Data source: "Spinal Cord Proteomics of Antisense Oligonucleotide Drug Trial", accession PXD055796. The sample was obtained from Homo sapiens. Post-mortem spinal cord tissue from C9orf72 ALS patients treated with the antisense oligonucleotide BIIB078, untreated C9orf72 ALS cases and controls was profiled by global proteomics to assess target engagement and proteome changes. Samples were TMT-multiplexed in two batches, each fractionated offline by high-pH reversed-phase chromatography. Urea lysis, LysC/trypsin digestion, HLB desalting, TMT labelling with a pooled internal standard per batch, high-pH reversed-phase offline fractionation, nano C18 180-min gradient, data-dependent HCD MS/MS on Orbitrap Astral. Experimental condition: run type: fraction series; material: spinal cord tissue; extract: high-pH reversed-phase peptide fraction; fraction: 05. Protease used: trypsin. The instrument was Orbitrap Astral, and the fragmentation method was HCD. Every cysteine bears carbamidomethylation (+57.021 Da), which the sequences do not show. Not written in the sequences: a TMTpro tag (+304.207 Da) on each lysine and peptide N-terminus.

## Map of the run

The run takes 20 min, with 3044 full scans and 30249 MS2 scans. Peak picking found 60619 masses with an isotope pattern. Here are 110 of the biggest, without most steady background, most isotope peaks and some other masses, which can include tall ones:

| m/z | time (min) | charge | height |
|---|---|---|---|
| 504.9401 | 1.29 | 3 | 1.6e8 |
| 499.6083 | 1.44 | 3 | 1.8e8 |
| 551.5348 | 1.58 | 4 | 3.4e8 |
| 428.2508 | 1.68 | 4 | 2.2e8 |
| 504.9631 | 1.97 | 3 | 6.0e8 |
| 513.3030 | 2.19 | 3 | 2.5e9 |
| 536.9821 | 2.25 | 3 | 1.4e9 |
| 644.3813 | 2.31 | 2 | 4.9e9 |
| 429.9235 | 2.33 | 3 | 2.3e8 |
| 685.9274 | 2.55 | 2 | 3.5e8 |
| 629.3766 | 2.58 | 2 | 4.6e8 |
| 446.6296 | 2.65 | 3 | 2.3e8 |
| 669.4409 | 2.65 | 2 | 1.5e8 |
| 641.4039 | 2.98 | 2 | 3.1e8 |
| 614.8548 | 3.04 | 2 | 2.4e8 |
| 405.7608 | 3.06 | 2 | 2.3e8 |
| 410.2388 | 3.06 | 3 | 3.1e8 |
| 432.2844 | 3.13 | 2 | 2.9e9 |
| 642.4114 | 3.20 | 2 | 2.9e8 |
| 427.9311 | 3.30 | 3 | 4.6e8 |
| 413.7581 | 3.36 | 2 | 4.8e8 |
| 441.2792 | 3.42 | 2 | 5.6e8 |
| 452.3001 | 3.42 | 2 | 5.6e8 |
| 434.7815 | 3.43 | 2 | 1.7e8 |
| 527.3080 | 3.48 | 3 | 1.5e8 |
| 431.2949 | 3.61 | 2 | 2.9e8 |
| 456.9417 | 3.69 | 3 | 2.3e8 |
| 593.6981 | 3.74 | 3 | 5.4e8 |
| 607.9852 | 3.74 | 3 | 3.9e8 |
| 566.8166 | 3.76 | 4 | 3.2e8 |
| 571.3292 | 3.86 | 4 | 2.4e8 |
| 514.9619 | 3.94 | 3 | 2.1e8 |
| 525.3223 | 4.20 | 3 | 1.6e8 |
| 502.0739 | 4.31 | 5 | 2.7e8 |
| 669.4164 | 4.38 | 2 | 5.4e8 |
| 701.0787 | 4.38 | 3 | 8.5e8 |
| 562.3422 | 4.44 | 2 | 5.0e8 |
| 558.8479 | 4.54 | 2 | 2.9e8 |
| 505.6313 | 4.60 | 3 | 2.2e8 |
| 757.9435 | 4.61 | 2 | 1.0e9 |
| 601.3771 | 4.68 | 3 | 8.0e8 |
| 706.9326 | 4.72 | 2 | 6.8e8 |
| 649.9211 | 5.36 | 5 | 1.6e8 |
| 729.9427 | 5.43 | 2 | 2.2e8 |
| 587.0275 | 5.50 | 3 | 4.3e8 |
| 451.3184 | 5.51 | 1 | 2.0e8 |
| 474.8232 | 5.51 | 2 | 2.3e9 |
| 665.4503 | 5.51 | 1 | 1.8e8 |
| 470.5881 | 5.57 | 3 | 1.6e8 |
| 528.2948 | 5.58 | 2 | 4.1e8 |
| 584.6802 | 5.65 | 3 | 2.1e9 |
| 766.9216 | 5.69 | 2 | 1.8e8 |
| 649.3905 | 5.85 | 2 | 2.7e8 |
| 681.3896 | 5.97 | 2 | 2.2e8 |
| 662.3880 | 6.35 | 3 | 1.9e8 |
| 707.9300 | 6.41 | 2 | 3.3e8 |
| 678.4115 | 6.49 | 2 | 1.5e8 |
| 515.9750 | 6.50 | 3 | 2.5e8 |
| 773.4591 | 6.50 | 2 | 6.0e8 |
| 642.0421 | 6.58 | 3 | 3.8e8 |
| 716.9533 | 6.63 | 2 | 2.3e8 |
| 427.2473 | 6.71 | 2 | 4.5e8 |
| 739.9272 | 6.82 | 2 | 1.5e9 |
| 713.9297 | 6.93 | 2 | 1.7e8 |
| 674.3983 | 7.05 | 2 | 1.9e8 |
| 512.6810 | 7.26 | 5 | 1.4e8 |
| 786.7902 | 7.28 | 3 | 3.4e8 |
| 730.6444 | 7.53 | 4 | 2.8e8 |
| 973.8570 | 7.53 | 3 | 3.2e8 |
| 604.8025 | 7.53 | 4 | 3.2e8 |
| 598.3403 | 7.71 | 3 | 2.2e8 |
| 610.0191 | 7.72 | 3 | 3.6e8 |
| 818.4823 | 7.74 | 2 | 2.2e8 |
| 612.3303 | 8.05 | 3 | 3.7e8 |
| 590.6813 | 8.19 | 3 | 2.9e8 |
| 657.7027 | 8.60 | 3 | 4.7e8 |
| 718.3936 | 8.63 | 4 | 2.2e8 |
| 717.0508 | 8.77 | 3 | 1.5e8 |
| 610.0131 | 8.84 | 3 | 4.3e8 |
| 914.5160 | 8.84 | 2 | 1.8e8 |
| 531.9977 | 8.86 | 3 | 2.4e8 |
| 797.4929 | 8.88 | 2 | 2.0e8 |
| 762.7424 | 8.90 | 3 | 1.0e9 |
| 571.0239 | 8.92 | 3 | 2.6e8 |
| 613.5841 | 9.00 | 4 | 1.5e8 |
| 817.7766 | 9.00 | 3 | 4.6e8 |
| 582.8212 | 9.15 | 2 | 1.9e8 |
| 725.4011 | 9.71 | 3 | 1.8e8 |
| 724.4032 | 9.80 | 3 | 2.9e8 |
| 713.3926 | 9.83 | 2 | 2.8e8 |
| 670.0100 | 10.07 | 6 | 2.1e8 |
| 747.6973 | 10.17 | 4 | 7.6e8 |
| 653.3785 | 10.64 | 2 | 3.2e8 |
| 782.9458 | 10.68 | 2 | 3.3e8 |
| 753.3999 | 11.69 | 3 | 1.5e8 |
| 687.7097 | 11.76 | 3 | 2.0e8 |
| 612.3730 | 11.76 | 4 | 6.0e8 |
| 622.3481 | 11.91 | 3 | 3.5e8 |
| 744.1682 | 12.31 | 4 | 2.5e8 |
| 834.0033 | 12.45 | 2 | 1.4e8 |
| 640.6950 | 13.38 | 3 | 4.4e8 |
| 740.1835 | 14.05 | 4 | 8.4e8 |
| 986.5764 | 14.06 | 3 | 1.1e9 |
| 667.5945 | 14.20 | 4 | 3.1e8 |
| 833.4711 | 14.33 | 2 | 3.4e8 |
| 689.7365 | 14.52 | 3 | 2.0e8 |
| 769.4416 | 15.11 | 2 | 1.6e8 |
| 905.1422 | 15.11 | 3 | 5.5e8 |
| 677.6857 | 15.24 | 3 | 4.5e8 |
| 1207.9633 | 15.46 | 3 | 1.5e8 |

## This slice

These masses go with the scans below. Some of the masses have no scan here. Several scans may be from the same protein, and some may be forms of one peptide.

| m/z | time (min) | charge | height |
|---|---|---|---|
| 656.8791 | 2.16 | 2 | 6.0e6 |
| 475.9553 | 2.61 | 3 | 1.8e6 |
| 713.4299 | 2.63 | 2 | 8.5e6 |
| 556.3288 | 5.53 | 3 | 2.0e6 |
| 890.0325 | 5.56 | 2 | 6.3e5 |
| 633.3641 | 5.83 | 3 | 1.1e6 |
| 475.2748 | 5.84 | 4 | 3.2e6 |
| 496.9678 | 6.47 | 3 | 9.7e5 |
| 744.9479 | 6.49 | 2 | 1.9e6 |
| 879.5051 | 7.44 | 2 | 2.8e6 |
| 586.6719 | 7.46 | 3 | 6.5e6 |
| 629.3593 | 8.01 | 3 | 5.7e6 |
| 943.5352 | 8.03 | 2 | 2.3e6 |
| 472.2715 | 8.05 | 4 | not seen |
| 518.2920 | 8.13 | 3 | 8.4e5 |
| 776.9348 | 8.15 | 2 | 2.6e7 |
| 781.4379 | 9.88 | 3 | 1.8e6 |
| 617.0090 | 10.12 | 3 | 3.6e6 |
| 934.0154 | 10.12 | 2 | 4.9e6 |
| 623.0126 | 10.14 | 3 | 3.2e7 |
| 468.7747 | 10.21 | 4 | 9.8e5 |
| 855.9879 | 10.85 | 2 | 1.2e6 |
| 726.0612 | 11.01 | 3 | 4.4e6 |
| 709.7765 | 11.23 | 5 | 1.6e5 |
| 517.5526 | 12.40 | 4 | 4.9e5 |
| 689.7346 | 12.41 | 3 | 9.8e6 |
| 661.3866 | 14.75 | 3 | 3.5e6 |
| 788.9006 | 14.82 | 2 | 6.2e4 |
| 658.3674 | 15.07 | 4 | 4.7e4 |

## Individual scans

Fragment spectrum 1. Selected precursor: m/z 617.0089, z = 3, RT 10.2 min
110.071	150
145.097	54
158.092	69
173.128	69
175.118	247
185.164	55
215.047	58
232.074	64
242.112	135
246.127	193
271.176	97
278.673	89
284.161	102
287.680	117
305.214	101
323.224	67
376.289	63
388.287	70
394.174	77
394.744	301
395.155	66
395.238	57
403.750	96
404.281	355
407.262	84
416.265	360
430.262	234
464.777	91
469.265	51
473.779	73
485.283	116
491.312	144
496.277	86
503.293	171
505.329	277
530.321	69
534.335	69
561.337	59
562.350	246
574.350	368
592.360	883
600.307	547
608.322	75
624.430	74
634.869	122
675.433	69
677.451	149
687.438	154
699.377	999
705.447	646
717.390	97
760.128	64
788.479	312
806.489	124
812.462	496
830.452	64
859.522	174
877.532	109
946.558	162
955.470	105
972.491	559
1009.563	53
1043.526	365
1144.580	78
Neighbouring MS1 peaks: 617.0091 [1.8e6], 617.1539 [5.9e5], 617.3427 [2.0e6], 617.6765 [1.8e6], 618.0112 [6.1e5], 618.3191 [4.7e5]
Peptide call: VTSLTACLVD(-18.01)QSLR
Chance of being right: 85%
Protein: Thy-1 membrane glycoprotein (THY1, P04216)
Matched peaks: 158.092 y1-NH3, 175.118 y1, 232.074 internal AC, 271.176 y2-NH3, 305.214 tag ion, 376.289 a1, 404.281 b1, 485.283 y4-H2O, 503.293 y4, 505.329 b2, 574.350 b3-H2O, 592.360 b3, 600.307 y5, 677.451 a4, 687.438 b4-H2O, 699.377 y6, 705.447 b4, 788.479 b5-H2O, 806.489 b5, 812.462 y7, 859.522 b6-H2O, 877.532 b6, 955.470 y8-NH3, 972.491 y8, 1043.526 y9, 1144.580 y10

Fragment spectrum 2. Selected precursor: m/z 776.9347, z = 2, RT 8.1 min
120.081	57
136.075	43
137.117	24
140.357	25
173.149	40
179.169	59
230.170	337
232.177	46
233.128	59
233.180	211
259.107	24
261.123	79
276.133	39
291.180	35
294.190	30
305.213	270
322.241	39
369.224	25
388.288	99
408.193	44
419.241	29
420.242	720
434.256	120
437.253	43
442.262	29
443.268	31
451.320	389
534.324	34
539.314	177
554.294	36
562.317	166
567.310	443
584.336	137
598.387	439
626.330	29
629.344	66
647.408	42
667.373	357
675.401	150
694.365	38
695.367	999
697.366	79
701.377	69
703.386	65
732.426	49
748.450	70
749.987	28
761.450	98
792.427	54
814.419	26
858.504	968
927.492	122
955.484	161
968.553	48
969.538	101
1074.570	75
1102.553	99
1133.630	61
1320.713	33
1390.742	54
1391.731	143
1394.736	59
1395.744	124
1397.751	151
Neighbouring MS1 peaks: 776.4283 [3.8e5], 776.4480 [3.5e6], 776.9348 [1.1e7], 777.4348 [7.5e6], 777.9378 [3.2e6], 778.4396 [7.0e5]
Peptide call: DFQPYFK
Chance of being right: 99%
Protein: Peroxiredoxin-like 2A (PRXL2A, Q9BRX8)
Matched peaks: 120.081 imm(F), 136.075 imm(Y), 233.128 internal PY-CO, 261.123 internal PY, 276.133 internal FQ, 305.213 tag ion, 408.193 internal PYF, 420.242 b1, 451.320 y1, 539.314 a2, 567.310 b2, 598.387 y2, 667.373 a3, 695.367 b3, 761.450 y3, 792.427 b4, 858.504 y4, 927.492 a5, 955.484 b5, 969.538 y5-NH3, 1102.553 b6, 1133.630 y6

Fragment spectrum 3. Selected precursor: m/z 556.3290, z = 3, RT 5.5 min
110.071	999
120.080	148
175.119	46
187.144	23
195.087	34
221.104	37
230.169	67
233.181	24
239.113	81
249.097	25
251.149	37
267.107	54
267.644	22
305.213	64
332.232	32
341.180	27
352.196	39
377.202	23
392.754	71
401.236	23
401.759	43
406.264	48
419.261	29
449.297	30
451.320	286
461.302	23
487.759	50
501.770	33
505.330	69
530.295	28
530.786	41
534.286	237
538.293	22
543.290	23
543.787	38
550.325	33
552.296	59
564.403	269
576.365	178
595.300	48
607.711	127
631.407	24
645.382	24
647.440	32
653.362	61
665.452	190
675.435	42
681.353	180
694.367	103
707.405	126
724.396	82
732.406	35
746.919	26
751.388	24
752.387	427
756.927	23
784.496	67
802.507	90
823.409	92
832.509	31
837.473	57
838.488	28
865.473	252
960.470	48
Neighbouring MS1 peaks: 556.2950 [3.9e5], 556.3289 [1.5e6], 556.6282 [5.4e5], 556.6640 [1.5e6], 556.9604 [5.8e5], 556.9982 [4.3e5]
Peptide call: NDFAIHTLK
Chance of being right: 99%
Protein: T-cell immunomodulatory protein (ITFG1, Q8TB96)
Matched peaks: 110.071 imm(H), 120.080 imm(F), 221.104 internal HT-H2O, 239.113 internal HT, 251.149 internal IH, 305.213 tag ion, 352.196 internal IHT, 392.754 y4-H2O^2, 401.759 y4^2, 419.261 b1, 449.297 y5-H2O^2, 451.320 y1, 501.770 b6^2, 534.286 b2, 543.290 b7-H2O^2, 550.325 prec-H2O^3, 552.296 b7^2, 564.403 y2, 647.440 y3-H2O, 653.362 a3, 665.452 y3, 681.353 b3, 724.396 a4, 752.387 b4, 784.496 y4-H2O, 802.507 y4, 837.473 a5, 865.473 b5

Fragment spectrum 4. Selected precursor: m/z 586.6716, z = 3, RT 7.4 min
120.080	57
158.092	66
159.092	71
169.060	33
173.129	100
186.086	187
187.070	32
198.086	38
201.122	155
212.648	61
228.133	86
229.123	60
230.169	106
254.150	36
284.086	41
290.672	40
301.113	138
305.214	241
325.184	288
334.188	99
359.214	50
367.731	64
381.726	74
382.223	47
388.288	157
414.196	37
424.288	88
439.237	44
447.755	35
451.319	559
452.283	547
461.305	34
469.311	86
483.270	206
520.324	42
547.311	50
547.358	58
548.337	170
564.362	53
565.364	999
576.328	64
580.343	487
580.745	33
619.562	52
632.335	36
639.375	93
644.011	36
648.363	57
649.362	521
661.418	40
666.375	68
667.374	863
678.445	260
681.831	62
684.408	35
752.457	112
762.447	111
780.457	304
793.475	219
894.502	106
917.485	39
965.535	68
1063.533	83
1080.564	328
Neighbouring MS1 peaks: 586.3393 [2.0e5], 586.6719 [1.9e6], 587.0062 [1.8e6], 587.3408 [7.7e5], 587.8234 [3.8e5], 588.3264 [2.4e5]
Peptide call: FQSLNADINK
Chance of being right: 99%
Protein: Leukocyte elastase inhibitor (SERPINB1, P30740)
Matched peaks: 120.080 imm(F), 158.092 internal NA-CO, 173.129 internal SL-CO, 186.086 internal NA, 187.070 internal AD, 201.122 internal SL, 228.133 internal LN, 301.113 internal NAD, 305.214 tag ion, 414.196 internal LNAD, 424.288 a1, 451.319 y1, 452.283 b1, 548.337 y2-NH3, 565.364 y2, 580.343 b2, 639.375 a3, 649.362 b3-H2O, 661.418 y3-NH3, 667.374 b3, 678.445 y3, 752.457 a4, 762.447 b4-H2O, 780.457 b4, 793.475 y4, 894.502 b5, 965.535 b6, 1063.533 b7-NH3, 1080.564 b7

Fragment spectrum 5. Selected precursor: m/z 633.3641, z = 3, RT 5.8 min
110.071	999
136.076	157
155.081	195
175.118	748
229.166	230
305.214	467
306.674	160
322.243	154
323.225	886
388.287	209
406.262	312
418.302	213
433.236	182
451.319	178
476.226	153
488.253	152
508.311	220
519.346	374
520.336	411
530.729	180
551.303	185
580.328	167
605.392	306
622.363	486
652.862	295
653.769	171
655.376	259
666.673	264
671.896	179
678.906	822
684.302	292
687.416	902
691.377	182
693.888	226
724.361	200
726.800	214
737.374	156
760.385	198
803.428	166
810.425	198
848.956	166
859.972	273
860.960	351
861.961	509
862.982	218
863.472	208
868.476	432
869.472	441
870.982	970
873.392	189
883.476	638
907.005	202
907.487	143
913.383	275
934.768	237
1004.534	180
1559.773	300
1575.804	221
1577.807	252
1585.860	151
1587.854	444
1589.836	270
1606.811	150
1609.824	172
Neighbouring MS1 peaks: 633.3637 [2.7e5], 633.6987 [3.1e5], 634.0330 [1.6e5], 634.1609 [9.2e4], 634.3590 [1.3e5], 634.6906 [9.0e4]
Peptide call: KYDEVLHMVR
Chance of being right: 90%
Protein: Coatomer subunit alpha (COPA, P53621)
Matched peaks: 110.071 imm(H), 136.076 imm(Y), 175.118 y1, 305.214 tag ion, 433.236 y7-H2O^2, 508.311 b3^2, 622.363 b5^2, 655.376 y5, 678.906 b6^2, 883.476 y7

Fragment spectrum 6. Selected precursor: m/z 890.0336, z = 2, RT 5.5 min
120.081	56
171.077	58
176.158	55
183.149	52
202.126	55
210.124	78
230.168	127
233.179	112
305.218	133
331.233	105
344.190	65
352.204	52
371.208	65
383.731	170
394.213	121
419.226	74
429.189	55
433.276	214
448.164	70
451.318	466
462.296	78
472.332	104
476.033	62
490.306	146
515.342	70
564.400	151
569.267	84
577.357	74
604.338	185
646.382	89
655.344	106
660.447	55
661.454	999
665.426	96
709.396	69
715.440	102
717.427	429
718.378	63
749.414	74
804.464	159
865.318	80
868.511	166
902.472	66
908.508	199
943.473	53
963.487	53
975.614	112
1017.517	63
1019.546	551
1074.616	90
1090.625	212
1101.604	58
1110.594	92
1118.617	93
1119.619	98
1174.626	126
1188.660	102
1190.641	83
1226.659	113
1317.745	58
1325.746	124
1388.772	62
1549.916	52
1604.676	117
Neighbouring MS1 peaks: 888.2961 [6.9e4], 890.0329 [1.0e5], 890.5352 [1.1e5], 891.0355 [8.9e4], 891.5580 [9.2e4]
Peptide call: QGNLSSQVPLK
Chance of being right: 99%
Protein: DNA-dependent protein kinase catalytic subunit (PRKDC, P78527)
Matched peaks: 433.276 b1, 451.318 y1, 462.296 a2, 564.400 y2, 604.338 b3, 661.454 y3, 717.427 b4, 804.464 b5, 975.614 y6, 1019.546 b7, 1090.625 a8, 1101.604 b8-NH3, 1118.617 b8, 1119.619 b8 M+1

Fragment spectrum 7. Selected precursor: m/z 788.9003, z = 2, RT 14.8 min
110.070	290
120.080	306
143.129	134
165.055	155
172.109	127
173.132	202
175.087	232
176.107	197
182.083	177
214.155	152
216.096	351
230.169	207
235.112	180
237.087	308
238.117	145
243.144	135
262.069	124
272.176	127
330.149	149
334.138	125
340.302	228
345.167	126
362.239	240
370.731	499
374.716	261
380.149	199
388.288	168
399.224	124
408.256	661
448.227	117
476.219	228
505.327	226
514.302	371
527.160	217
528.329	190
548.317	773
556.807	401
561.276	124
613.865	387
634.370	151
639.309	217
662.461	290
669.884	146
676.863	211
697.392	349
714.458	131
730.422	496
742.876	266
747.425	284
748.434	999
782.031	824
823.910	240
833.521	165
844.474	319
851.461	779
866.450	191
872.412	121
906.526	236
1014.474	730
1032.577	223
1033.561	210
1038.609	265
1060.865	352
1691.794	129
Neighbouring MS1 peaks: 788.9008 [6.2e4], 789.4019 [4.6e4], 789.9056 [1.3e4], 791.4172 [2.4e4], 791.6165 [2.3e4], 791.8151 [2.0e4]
Peptide call: GWLSIDGFTNY
Chance of being right: 99%
Protein: Inactive phospholipase C-like protein 2 (PLCL2, Q9UPR0)
Matched peaks: 120.080 imm(F), 182.083 y1, 362.239 b1, 380.149 y3-NH3, 548.317 b2, 730.422 b4-H2O, 748.434 b4, 1033.561 b7

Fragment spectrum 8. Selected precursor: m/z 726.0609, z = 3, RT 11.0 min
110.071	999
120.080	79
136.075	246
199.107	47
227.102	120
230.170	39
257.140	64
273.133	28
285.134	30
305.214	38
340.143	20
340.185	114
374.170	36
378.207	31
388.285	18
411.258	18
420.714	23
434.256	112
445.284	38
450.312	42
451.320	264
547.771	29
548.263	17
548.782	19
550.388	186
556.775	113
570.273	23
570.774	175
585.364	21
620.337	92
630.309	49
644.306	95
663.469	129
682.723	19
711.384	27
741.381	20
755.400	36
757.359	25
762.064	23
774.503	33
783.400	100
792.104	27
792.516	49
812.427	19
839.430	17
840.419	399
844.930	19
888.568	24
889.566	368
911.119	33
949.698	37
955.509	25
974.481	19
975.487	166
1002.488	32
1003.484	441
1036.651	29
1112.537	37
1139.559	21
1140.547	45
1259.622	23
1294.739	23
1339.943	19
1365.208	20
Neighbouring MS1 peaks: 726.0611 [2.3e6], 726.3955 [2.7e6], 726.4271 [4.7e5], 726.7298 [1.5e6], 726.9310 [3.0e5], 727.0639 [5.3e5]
Peptide call: EWYGYHFPELVK
Chance of being right: 99%
Protein: Nucleolar protein 56 (NOP56, O00567)
Matched peaks: 110.071 imm(H), 120.080 imm(F), 136.075 imm(Y), 199.107 internal PE-CO, 227.102 internal PE, 257.140 internal HF-CO, 285.134 internal HF, 305.214 tag ion, 340.185 internal PEL, 374.170 internal FPE, 434.256 b1, 445.284 y5^2, 451.320 y1, 550.388 y2, 570.774 b6^2, 620.337 b2, 644.306 b7^2, 663.469 y3, 755.400 a3, 757.359 b9^2, 774.503 y4-H2O, 783.400 b3, 792.516 y4, 812.427 a4, 840.419 b4, 889.566 y5, 975.487 a5, 1003.484 b5, 1140.547 b6

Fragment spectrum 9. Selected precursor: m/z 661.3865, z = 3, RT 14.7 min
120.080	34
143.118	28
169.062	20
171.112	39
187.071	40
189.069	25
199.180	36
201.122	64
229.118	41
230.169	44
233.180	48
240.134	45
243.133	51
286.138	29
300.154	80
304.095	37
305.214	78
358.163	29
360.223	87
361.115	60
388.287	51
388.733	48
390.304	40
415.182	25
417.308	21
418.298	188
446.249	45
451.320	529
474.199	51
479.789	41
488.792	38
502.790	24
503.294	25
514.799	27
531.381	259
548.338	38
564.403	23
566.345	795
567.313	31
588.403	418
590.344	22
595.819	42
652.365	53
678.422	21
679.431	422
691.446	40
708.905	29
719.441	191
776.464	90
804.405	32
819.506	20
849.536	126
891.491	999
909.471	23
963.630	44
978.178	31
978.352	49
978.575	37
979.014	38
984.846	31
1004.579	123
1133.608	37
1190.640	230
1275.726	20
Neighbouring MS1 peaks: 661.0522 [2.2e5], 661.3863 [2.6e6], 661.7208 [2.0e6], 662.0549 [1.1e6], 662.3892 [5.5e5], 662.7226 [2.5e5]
Peptide call: LLGMGDIEGLIDK
Chance of being right: 99%
Protein: Signal recognition particle subunit SRP54 (SRP54, P61011)
Matched peaks: 143.118 internal LG-CO, 169.062 internal EG-H2O, 171.112 internal LG, 187.071 internal EG, 189.069 internal GM, 201.122 internal DI-CO, 229.118 internal DI, 243.133 internal IE, 286.138 internal GDI, 300.154 internal IEG, 304.095 internal MGD, 305.214 tag ion, 358.163 internal DIE, 361.115 internal GMGD, 390.304 a1, 415.182 internal GDIE, 418.298 b1, 451.320 y1, 531.381 b2, 548.338 y2-H2O, 566.345 y2, 588.403 b3, 679.431 y3, 691.446 a4, 719.441 b4, 776.464 b5, 849.536 y5, 891.491 b6, 978.575 y6, 1004.579 b7, 1133.608 b8, 1190.640 b9

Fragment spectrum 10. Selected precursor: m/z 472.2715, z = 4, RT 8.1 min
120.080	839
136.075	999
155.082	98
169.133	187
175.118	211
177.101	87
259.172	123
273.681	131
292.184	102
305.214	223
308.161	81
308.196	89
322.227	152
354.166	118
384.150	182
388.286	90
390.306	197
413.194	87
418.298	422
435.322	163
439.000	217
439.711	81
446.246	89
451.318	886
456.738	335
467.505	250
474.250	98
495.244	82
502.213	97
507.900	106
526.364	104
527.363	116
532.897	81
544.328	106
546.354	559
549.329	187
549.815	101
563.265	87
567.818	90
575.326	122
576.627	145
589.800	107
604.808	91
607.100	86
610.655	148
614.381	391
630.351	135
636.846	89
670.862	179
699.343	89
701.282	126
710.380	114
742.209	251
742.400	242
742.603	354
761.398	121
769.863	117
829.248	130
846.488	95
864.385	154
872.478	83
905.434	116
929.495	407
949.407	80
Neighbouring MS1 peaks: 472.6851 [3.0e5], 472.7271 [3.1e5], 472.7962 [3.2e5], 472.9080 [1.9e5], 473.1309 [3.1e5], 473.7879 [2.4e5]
Peptide call: IQPNDGPVFYK
Chance of being right: 99%
Protein: CB1 cannabinoid receptor-interacting protein 1 (CNRIP1, Q96F85)
Matched peaks: 120.080 imm(F), 136.075 imm(Y), 155.082 internal GP, 305.214 tag ion, 384.150 internal PNDG, 390.306 a1, 418.298 b1, 451.318 y1, 546.354 b2, 614.381 y2, 670.862 y9^2, 872.478 b5, 929.495 b6

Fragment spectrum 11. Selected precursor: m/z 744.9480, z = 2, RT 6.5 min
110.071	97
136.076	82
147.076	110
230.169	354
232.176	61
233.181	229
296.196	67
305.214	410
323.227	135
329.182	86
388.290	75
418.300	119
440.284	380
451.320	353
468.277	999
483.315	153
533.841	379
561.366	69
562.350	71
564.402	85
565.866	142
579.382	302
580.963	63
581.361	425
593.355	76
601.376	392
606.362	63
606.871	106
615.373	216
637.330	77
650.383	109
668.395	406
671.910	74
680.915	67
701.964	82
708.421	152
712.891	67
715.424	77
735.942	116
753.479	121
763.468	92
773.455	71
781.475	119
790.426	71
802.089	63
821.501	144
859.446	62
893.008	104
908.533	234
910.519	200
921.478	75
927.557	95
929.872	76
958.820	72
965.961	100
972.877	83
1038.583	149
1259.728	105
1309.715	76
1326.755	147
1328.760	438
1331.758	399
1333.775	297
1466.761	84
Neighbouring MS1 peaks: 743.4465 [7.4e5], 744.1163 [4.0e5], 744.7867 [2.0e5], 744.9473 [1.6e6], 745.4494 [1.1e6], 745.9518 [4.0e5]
Peptide call: YLSLEQK
Chance of being right: 99%
Protein: Early endosome antigen 1 (EEA1, Q15075)
Matched peaks: 136.076 imm(Y), 305.214 tag ion, 440.284 a1, 451.320 y1, 468.277 b1, 561.366 y2-H2O, 562.350 y2-NH3, 579.382 y2, 581.361 b2, 650.383 b3-H2O, 668.395 b3, 708.421 y3, 735.942 prec-H2O^2, 753.479 a4, 763.468 b4-H2O, 781.475 b4, 821.501 y4, 908.533 y5, 910.519 b5, 1038.583 b6

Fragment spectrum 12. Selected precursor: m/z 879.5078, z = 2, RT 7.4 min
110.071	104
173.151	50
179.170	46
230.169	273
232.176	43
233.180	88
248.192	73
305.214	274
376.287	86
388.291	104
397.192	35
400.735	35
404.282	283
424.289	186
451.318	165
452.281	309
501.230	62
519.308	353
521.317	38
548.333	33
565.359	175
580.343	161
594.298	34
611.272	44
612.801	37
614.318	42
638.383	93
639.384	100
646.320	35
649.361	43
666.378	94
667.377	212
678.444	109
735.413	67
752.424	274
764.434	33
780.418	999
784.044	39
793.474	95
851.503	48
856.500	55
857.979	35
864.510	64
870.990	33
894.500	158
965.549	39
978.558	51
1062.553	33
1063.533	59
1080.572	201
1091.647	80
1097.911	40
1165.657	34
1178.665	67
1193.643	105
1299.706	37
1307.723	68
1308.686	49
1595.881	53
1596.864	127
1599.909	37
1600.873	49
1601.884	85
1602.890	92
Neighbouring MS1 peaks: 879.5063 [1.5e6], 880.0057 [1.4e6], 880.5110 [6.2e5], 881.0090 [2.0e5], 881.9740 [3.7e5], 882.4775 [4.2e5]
The same neutral mass as scan 4, at another charge and at about the same time. Recurring here: scan 4's b3, b5, b6, b7, y1, y2, y3 and y4.
Peptide call: FQSLNADINK
Chance of being right: 99%
Protein: Leukocyte elastase inhibitor (SERPINB1, P30740)
Matched peaks: 305.214 tag ion, 424.289 a1, 451.318 y1, 452.281 b1, 548.333 y2-NH3, 565.359 y2, 580.343 b2, 639.384 a3, 649.361 b3-H2O, 667.377 b3, 678.444 y3, 793.474 y4, 864.510 y5, 870.990 prec-NH3^2, 894.500 b5, 965.549 b6, 978.558 y6, 1062.553 b7-H2O, 1063.533 b7-NH3, 1080.572 b7, 1091.647 y7, 1165.657 a8, 1178.665 y8, 1193.643 b8

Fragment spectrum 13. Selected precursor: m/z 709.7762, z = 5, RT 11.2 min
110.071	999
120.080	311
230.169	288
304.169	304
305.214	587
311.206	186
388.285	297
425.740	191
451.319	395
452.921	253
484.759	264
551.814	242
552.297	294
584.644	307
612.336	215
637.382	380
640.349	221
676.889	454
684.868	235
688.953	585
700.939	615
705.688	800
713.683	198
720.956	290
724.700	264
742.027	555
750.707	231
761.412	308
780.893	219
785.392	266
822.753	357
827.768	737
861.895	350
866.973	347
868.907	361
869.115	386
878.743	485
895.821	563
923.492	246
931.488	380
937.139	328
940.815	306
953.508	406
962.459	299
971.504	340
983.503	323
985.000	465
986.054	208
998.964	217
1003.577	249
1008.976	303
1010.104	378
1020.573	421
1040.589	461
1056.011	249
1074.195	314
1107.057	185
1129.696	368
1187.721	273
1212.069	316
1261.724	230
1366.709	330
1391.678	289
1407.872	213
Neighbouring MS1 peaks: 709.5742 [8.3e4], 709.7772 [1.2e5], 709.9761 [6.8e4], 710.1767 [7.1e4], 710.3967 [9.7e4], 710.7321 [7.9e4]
Peptide call: MCTLIDKFDEHDGPVRGIDFHK isolated at M+2
Chance of being right: 40%
Protein: Coatomer subunit alpha (COPA, P53621), if the peptide is right
Matched peaks: 110.071 imm(H), 120.080 imm(F), 305.214 tag ion, 425.740 y4^2, 451.319 y1, 866.973 b9^2, 923.492 b5, 931.488 b10^2, 1020.573 y6

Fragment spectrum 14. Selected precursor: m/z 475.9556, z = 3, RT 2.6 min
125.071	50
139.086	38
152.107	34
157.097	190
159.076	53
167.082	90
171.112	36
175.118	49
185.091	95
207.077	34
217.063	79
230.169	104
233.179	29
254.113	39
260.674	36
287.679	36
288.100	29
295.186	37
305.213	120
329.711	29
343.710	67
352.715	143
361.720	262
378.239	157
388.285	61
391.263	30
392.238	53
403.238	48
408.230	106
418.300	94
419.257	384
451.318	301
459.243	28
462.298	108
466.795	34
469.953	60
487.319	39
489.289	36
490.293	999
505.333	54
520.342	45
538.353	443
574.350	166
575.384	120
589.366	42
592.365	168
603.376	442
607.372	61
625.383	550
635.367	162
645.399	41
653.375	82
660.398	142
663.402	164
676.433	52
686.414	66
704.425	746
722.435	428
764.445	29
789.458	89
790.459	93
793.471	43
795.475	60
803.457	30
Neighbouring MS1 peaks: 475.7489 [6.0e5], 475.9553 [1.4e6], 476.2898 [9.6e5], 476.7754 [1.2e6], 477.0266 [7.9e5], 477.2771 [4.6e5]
Peptide call: NALTPSSK
Chance of being right: 99%
Protein: Early endosome antigen 1 (EEA1, Q15075)
Matched peaks: 157.097 internal PS-CO, 167.082 internal PS-H2O, 185.091 internal PS, 260.674 y2-H2O^2, 305.213 tag ion, 352.715 y4-H2O^2, 361.720 y4^2, 391.263 a1, 403.238 y5-H2O^2, 419.257 b1, 451.318 y1, 462.298 a2, 469.953 prec-H2O^3, 490.293 b2, 520.342 y2-H2O, 538.353 y2, 575.384 a3, 603.376 b3, 607.372 y3-H2O, 625.383 y3, 676.433 a4, 686.414 b4-H2O, 704.425 b4, 722.435 y4

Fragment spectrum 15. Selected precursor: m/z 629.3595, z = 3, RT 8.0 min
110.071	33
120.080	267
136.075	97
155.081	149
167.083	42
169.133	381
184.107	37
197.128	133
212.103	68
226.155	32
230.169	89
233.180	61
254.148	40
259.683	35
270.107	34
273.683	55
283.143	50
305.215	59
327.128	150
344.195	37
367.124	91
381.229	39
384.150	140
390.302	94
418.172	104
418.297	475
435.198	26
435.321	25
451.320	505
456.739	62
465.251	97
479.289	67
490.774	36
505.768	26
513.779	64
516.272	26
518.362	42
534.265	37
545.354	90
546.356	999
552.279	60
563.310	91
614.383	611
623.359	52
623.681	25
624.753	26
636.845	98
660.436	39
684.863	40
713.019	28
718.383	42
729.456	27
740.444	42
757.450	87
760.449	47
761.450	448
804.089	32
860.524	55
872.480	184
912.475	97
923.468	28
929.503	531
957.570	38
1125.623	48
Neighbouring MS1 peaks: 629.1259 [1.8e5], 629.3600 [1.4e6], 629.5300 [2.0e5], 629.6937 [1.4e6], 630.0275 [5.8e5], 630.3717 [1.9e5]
The same neutral mass as scan 10, in a different charge state and at about the same time. Shared peaks include that scan's b1, b2, b5, b6, y1 and y2.
Peptide call: IQPNDGPVFYK
Chance of being right: 99%
Protein: CB1 cannabinoid receptor-interacting protein 1 (CNRIP1, Q96F85)
Matched peaks: 120.080 imm(F), 136.075 imm(Y), 155.081 internal GP, 169.133 internal PV-CO, 184.107 internal PN-CO, 197.128 internal PV, 212.103 internal PN, 254.148 internal GPV, 270.107 internal DGP, 305.215 tag ion, 327.128 internal PND, 344.195 internal PVF, 381.229 y3^2, 384.150 internal PNDG, 390.302 a1, 418.297 b1, 451.320 y1, 479.289 y5^2, 518.362 a2, 546.356 b2, 614.383 y2, 623.359 prec-H2O^3, 623.681 prec-NH3^3, 729.456 a4, 757.450 b4, 761.450 y3, 860.524 y4, 872.480 b5, 912.475 b6-NH3, 929.503 b6, 957.570 y5, 1125.623 b8

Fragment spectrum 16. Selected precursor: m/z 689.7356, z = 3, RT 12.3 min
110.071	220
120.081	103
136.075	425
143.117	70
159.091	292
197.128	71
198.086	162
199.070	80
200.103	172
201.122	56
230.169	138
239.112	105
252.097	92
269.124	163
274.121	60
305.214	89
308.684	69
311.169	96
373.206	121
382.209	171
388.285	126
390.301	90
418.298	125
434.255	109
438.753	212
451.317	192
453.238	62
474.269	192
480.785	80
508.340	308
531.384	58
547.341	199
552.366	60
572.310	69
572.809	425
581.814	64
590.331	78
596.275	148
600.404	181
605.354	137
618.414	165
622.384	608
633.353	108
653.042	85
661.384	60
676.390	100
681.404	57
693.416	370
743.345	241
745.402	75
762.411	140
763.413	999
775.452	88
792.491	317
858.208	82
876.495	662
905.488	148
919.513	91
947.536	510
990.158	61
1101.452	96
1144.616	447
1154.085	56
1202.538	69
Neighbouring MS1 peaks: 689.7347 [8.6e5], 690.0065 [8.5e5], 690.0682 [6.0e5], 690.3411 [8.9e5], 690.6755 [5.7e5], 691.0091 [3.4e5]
Peptide call: ELSEIAQSIVANGK
Chance of being right: 99%
Protein: Fructose-bisphosphate aldolase B (ALDOB, P05062)
Matched peaks: 200.103 internal AQ, 201.122 internal LS, 305.214 tag ion, 434.255 b1, 451.317 y1, 508.340 y2, 547.341 b2, 605.354 y3-NH3, 622.384 y3, 676.390 y4-NH3, 693.416 y4, 745.402 b4-H2O, 763.413 b4, 775.452 y5-NH3, 792.491 y5, 876.495 b5, 947.536 b6, 1144.616 b8-H2O
Likely interfering peptide: LISWYDNEFGYSNR (3+), giving 531.384 b2, 596.275 y5, 618.414 b3, 743.345 y6, 1101.452 y9

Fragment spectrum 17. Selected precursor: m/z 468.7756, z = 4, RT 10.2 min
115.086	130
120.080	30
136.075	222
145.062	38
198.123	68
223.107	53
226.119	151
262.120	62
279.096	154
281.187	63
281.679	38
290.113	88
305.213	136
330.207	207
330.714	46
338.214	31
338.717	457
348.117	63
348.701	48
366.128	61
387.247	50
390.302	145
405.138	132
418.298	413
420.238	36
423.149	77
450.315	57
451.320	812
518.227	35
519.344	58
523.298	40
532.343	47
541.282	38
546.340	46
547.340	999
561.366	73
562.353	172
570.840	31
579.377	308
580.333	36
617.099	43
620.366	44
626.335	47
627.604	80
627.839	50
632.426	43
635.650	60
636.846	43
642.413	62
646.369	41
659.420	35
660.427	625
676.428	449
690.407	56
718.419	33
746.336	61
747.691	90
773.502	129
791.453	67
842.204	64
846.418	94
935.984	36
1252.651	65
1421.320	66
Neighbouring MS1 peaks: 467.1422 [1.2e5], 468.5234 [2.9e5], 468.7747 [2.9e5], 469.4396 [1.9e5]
Peptide call: IELLGSYDPQK isolated at M+1
Chance of being right: 99%
Protein: Low molecular weight phosphotyrosine protein phosphatase (ACP1, P24666)
Matched peaks: 136.075 imm(Y), 145.062 internal GS, 198.123 internal PQ-CO, 226.119 internal PQ, 279.096 internal YD, 281.679 y2-NH3^2, 305.213 tag ion, 330.207 y3-NH3^2, 338.717 y3^2, 348.117 internal SYD-H2O, 366.128 internal SYD, 390.302 a1, 418.298 b1, 423.149 internal GSYD, 451.320 y1, 519.344 a2, 541.282 y7-NH3^2, 547.340 b2, 561.366 y2-H2O, 562.353 y2-NH3, 579.377 y2, 632.426 a3, 642.413 b3-H2O, 660.427 b3, 676.428 y3, 773.502 b4, 791.453 y4

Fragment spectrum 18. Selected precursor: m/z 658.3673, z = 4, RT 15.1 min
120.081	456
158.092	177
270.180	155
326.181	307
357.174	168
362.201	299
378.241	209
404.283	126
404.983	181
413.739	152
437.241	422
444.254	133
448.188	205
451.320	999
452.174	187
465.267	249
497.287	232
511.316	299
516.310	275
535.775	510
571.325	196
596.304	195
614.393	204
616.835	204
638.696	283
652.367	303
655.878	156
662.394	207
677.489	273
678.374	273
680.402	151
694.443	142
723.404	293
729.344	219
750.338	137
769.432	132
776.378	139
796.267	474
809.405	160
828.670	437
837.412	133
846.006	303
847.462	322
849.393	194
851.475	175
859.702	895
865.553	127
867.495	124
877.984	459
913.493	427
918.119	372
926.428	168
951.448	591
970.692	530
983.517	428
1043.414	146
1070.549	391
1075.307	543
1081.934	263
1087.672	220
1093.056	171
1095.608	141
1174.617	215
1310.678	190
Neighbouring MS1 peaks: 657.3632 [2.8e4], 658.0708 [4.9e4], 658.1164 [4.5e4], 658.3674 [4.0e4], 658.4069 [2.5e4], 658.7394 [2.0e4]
Peptide call: FAEAFEAIPRALAEN(+0.98)SGVK isolated at M+1
Chance of being right: 50%
Protein: T-complex protein 1 subunit theta (CCT8, P50990), if the peptide is right
Matched peaks: 120.081 imm(F), 451.320 y1, 652.367 b3, 694.443 y4, 723.404 b4, 1070.549 b7

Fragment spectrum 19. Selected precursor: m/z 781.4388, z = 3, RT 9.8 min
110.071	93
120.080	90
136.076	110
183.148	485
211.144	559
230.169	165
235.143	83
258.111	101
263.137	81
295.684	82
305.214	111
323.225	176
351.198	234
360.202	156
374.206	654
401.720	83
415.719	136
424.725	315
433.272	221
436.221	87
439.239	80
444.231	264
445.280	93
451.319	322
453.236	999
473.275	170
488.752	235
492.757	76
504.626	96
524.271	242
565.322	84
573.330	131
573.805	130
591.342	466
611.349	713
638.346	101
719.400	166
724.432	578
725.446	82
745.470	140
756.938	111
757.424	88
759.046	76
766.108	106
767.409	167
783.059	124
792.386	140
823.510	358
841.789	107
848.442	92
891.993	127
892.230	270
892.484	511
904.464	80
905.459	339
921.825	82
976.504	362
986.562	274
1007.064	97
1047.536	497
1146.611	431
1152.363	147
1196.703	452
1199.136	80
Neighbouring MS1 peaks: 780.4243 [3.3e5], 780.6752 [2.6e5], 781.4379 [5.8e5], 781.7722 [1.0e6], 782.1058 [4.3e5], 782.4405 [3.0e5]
Peptide call: QGTQEGAAVPIYVICK
Chance of being right: 99%
Protein: Adenylyltransferase and sulfurtransferase MOCS3 (MOCS3, O95396)
Matched peaks: 136.076 imm(Y), 305.214 tag ion, 374.206 internal PIY, 433.272 b1, 451.319 y1, 473.275 internal VPIY, 573.330 b3-H2O, 591.342 b3, 611.349 y2, 719.400 b4, 724.432 y3, 823.510 y4, 848.442 b5, 905.459 b6, 976.504 b7, 986.562 y5, 1047.536 b8, 1146.611 b9, 1196.703 y7

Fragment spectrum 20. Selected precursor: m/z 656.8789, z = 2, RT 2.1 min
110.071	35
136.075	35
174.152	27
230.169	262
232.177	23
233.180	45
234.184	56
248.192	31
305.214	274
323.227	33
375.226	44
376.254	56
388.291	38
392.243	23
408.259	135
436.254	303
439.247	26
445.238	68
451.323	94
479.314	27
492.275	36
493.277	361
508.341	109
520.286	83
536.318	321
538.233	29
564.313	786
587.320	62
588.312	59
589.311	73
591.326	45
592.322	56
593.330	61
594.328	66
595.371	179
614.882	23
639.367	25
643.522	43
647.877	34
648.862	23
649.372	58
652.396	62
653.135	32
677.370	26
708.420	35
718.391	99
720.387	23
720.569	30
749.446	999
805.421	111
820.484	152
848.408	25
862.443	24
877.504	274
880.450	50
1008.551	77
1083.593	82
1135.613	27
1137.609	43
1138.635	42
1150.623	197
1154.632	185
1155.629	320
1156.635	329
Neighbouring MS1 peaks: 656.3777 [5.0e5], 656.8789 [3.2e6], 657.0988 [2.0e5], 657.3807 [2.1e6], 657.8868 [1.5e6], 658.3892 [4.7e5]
Peptide call: MGPSGAGK
Chance of being right: 95%
Protein: ATP-binding cassette sub-family G member 1 (ABCG1, P45844) (or a close relative)
Matched peaks: 305.214 tag ion, 408.259 a1, 436.254 b1, 451.323 y1, 493.277 b2, 508.341 y2, 647.877 prec-H2O^2, 677.370 b4, 805.421 b6, 820.484 y6, 862.443 b7, 877.504 y7

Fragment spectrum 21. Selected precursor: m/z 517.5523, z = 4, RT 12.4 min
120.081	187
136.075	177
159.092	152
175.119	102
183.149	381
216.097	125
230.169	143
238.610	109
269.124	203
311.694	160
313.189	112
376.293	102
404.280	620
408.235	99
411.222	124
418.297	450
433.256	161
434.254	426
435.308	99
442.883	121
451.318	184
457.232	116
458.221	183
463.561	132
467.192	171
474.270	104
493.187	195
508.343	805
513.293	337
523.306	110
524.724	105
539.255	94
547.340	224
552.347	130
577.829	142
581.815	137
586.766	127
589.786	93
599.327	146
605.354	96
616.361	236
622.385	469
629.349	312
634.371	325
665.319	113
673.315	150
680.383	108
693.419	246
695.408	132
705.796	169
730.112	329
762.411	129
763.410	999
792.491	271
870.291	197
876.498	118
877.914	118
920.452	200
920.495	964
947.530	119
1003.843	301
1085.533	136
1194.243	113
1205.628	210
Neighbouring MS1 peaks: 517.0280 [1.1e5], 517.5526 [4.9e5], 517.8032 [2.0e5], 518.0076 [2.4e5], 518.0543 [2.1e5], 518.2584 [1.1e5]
The same neutral mass as scan 16, in a different charge state and at about the same time. Recurring here: scan 16's b4, b5, b6, y1, y2, y3, y4 and y5.
Peptide call: ELSEIAQSIVANGK
Chance of being right: 99%
Protein: Fructose-bisphosphate aldolase B (ALDOB, P05062)
Matched peaks: 311.694 y3^2, 434.254 b1, 451.318 y1, 508.343 y2, 513.293 prec-NH3^4, 547.340 b2, 605.354 y3-NH3, 616.361 b3-H2O, 622.385 y3, 634.371 b3, 693.419 y4, 763.410 b4, 792.491 y5, 876.498 b5, 947.530 b6

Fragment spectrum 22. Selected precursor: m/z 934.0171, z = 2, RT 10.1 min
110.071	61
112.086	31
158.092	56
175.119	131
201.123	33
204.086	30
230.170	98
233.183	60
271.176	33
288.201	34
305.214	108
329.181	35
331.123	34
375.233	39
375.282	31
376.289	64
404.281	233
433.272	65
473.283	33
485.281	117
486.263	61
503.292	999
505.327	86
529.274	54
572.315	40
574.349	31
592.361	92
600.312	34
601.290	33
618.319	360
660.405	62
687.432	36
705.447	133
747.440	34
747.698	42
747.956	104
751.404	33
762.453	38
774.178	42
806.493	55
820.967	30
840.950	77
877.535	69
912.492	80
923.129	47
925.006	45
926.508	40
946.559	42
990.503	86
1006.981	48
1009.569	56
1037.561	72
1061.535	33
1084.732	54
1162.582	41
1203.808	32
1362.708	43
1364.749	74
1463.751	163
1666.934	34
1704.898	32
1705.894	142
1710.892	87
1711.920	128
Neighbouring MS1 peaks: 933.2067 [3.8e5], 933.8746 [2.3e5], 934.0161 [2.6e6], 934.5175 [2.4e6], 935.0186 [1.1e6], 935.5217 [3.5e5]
Compared with scan 1, this peptide measures about 18.01 Da heavier. The peaks in common include scan 1's b1, b2, b3, b4, b5, b6, y1 and y4. Moved by the same mass: scan 1's y5 to 618.319, y8 to 990.503, y9 to 1061.535, y10 to 1162.582.
Peptide call: VTSLTACLVDQSLR
Chance of being right: 99%
Protein: Thy-1 membrane glycoprotein (THY1, P04216)
Matched peaks: 112.086 imm(R-NH3), 158.092 y1-NH3, 175.119 y1, 201.123 internal SL, 271.176 y2-NH3, 288.201 y2, 305.214 tag ion, 329.181 internal QSL, 331.123 internal DQS, 375.233 y3, 376.289 a1, 404.281 b1, 485.281 y4-H2O, 486.263 y4-NH3, 503.292 y4, 505.327 b2, 574.349 b3-H2O, 592.361 b3, 600.312 y5-H2O, 601.290 y5-NH3, 618.319 y5, 687.432 b4-H2O, 705.447 b4, 806.493 b5, 877.535 b6, 925.006 prec-H2O^2, 990.503 y8, 1009.569 a7, 1037.561 b7, 1061.535 y9, 1162.582 y10, 1362.708 y12, 1364.749 b10, 1463.751 y13

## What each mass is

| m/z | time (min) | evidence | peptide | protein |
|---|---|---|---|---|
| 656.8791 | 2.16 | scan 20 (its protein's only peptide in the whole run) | MGPSGAGK | ABCG1 (or a close relative) (rests on one peptide) |
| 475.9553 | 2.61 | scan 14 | NALTPSSK | EEA1 |
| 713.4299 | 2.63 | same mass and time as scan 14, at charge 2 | NALTPSSK | EEA1 |
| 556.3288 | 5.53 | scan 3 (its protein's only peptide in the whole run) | NDFAIHTLK | ITFG1 (rests on one peptide) |
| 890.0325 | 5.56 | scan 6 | QGNLSSQVPLK | PRKDC |
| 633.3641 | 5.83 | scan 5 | KYDEVLHMVR | COPA |
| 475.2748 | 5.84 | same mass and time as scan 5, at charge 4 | KYDEVLHMVR | COPA |
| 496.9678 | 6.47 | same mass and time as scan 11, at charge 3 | YLSLEQK | EEA1 |
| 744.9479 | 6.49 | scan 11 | YLSLEQK | EEA1 |
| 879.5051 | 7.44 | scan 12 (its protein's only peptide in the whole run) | FQSLNADINK | SERPINB1 (rests on one peptide) |
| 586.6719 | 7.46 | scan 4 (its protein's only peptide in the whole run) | FQSLNADINK | SERPINB1 (rests on one peptide) |
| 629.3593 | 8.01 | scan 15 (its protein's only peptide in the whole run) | IQPNDGPVFYK | CNRIP1 (rests on one peptide) |
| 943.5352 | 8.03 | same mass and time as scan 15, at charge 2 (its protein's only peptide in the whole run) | IQPNDGPVFYK | CNRIP1 (rests on one peptide) |
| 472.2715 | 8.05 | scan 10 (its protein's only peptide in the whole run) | IQPNDGPVFYK | CNRIP1 (rests on one peptide) |
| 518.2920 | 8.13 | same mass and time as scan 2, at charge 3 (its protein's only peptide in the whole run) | DFQPYFK | PRXL2A (rests on one peptide) |
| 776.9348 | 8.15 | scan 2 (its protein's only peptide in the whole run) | DFQPYFK | PRXL2A (rests on one peptide) |
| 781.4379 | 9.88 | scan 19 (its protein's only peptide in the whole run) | QGTQEGAAVPIYVICK | MOCS3 (rests on one peptide) |
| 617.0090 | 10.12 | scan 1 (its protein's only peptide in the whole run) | VTSLTACLVD(-18.01)QSLR | THY1 (rests on one peptide) |
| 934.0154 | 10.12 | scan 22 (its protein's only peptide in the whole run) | VTSLTACLVDQSLR | THY1 (rests on one peptide) |
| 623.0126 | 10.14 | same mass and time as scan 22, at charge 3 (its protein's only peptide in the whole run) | VTSLTACLVDQSLR | THY1 (rests on one peptide) |
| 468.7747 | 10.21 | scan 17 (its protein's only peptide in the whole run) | IELLGSYDPQK isolated at M+1 | ACP1 (rests on one peptide) |
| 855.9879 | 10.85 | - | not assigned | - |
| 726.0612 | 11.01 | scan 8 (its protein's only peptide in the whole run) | EWYGYHFPELVK | NOP56 (rests on one peptide) |
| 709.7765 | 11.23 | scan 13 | MCTLIDKFDEHDGPVRGIDFHK isolated at M+2 (only a guess) | COPA, if the peptide is right |
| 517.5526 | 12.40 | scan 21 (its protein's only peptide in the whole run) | ELSEIAQSIVANGK | ALDOB (rests on one peptide) |
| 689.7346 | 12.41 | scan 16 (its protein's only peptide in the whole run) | ELSEIAQSIVANGK | ALDOB (rests on one peptide) |
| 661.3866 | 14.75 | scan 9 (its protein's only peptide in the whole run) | LLGMGDIEGLIDK | SRP54 (rests on one peptide) |
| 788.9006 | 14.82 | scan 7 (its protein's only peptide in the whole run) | GWLSIDGFTNY | PLCL2 (rests on one peptide) |
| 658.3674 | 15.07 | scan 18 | FAEAFEAIPRALAEN(+0.98)SGVK isolated at M+1 (uncertain) | CCT8, if the peptide is right |

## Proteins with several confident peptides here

- Scans 11 and 14: 2 peptides of Early endosome antigen 1 (EEA1, Q15075). These scans cover residues 718-724 and 1389-1396 of its 1411 residues.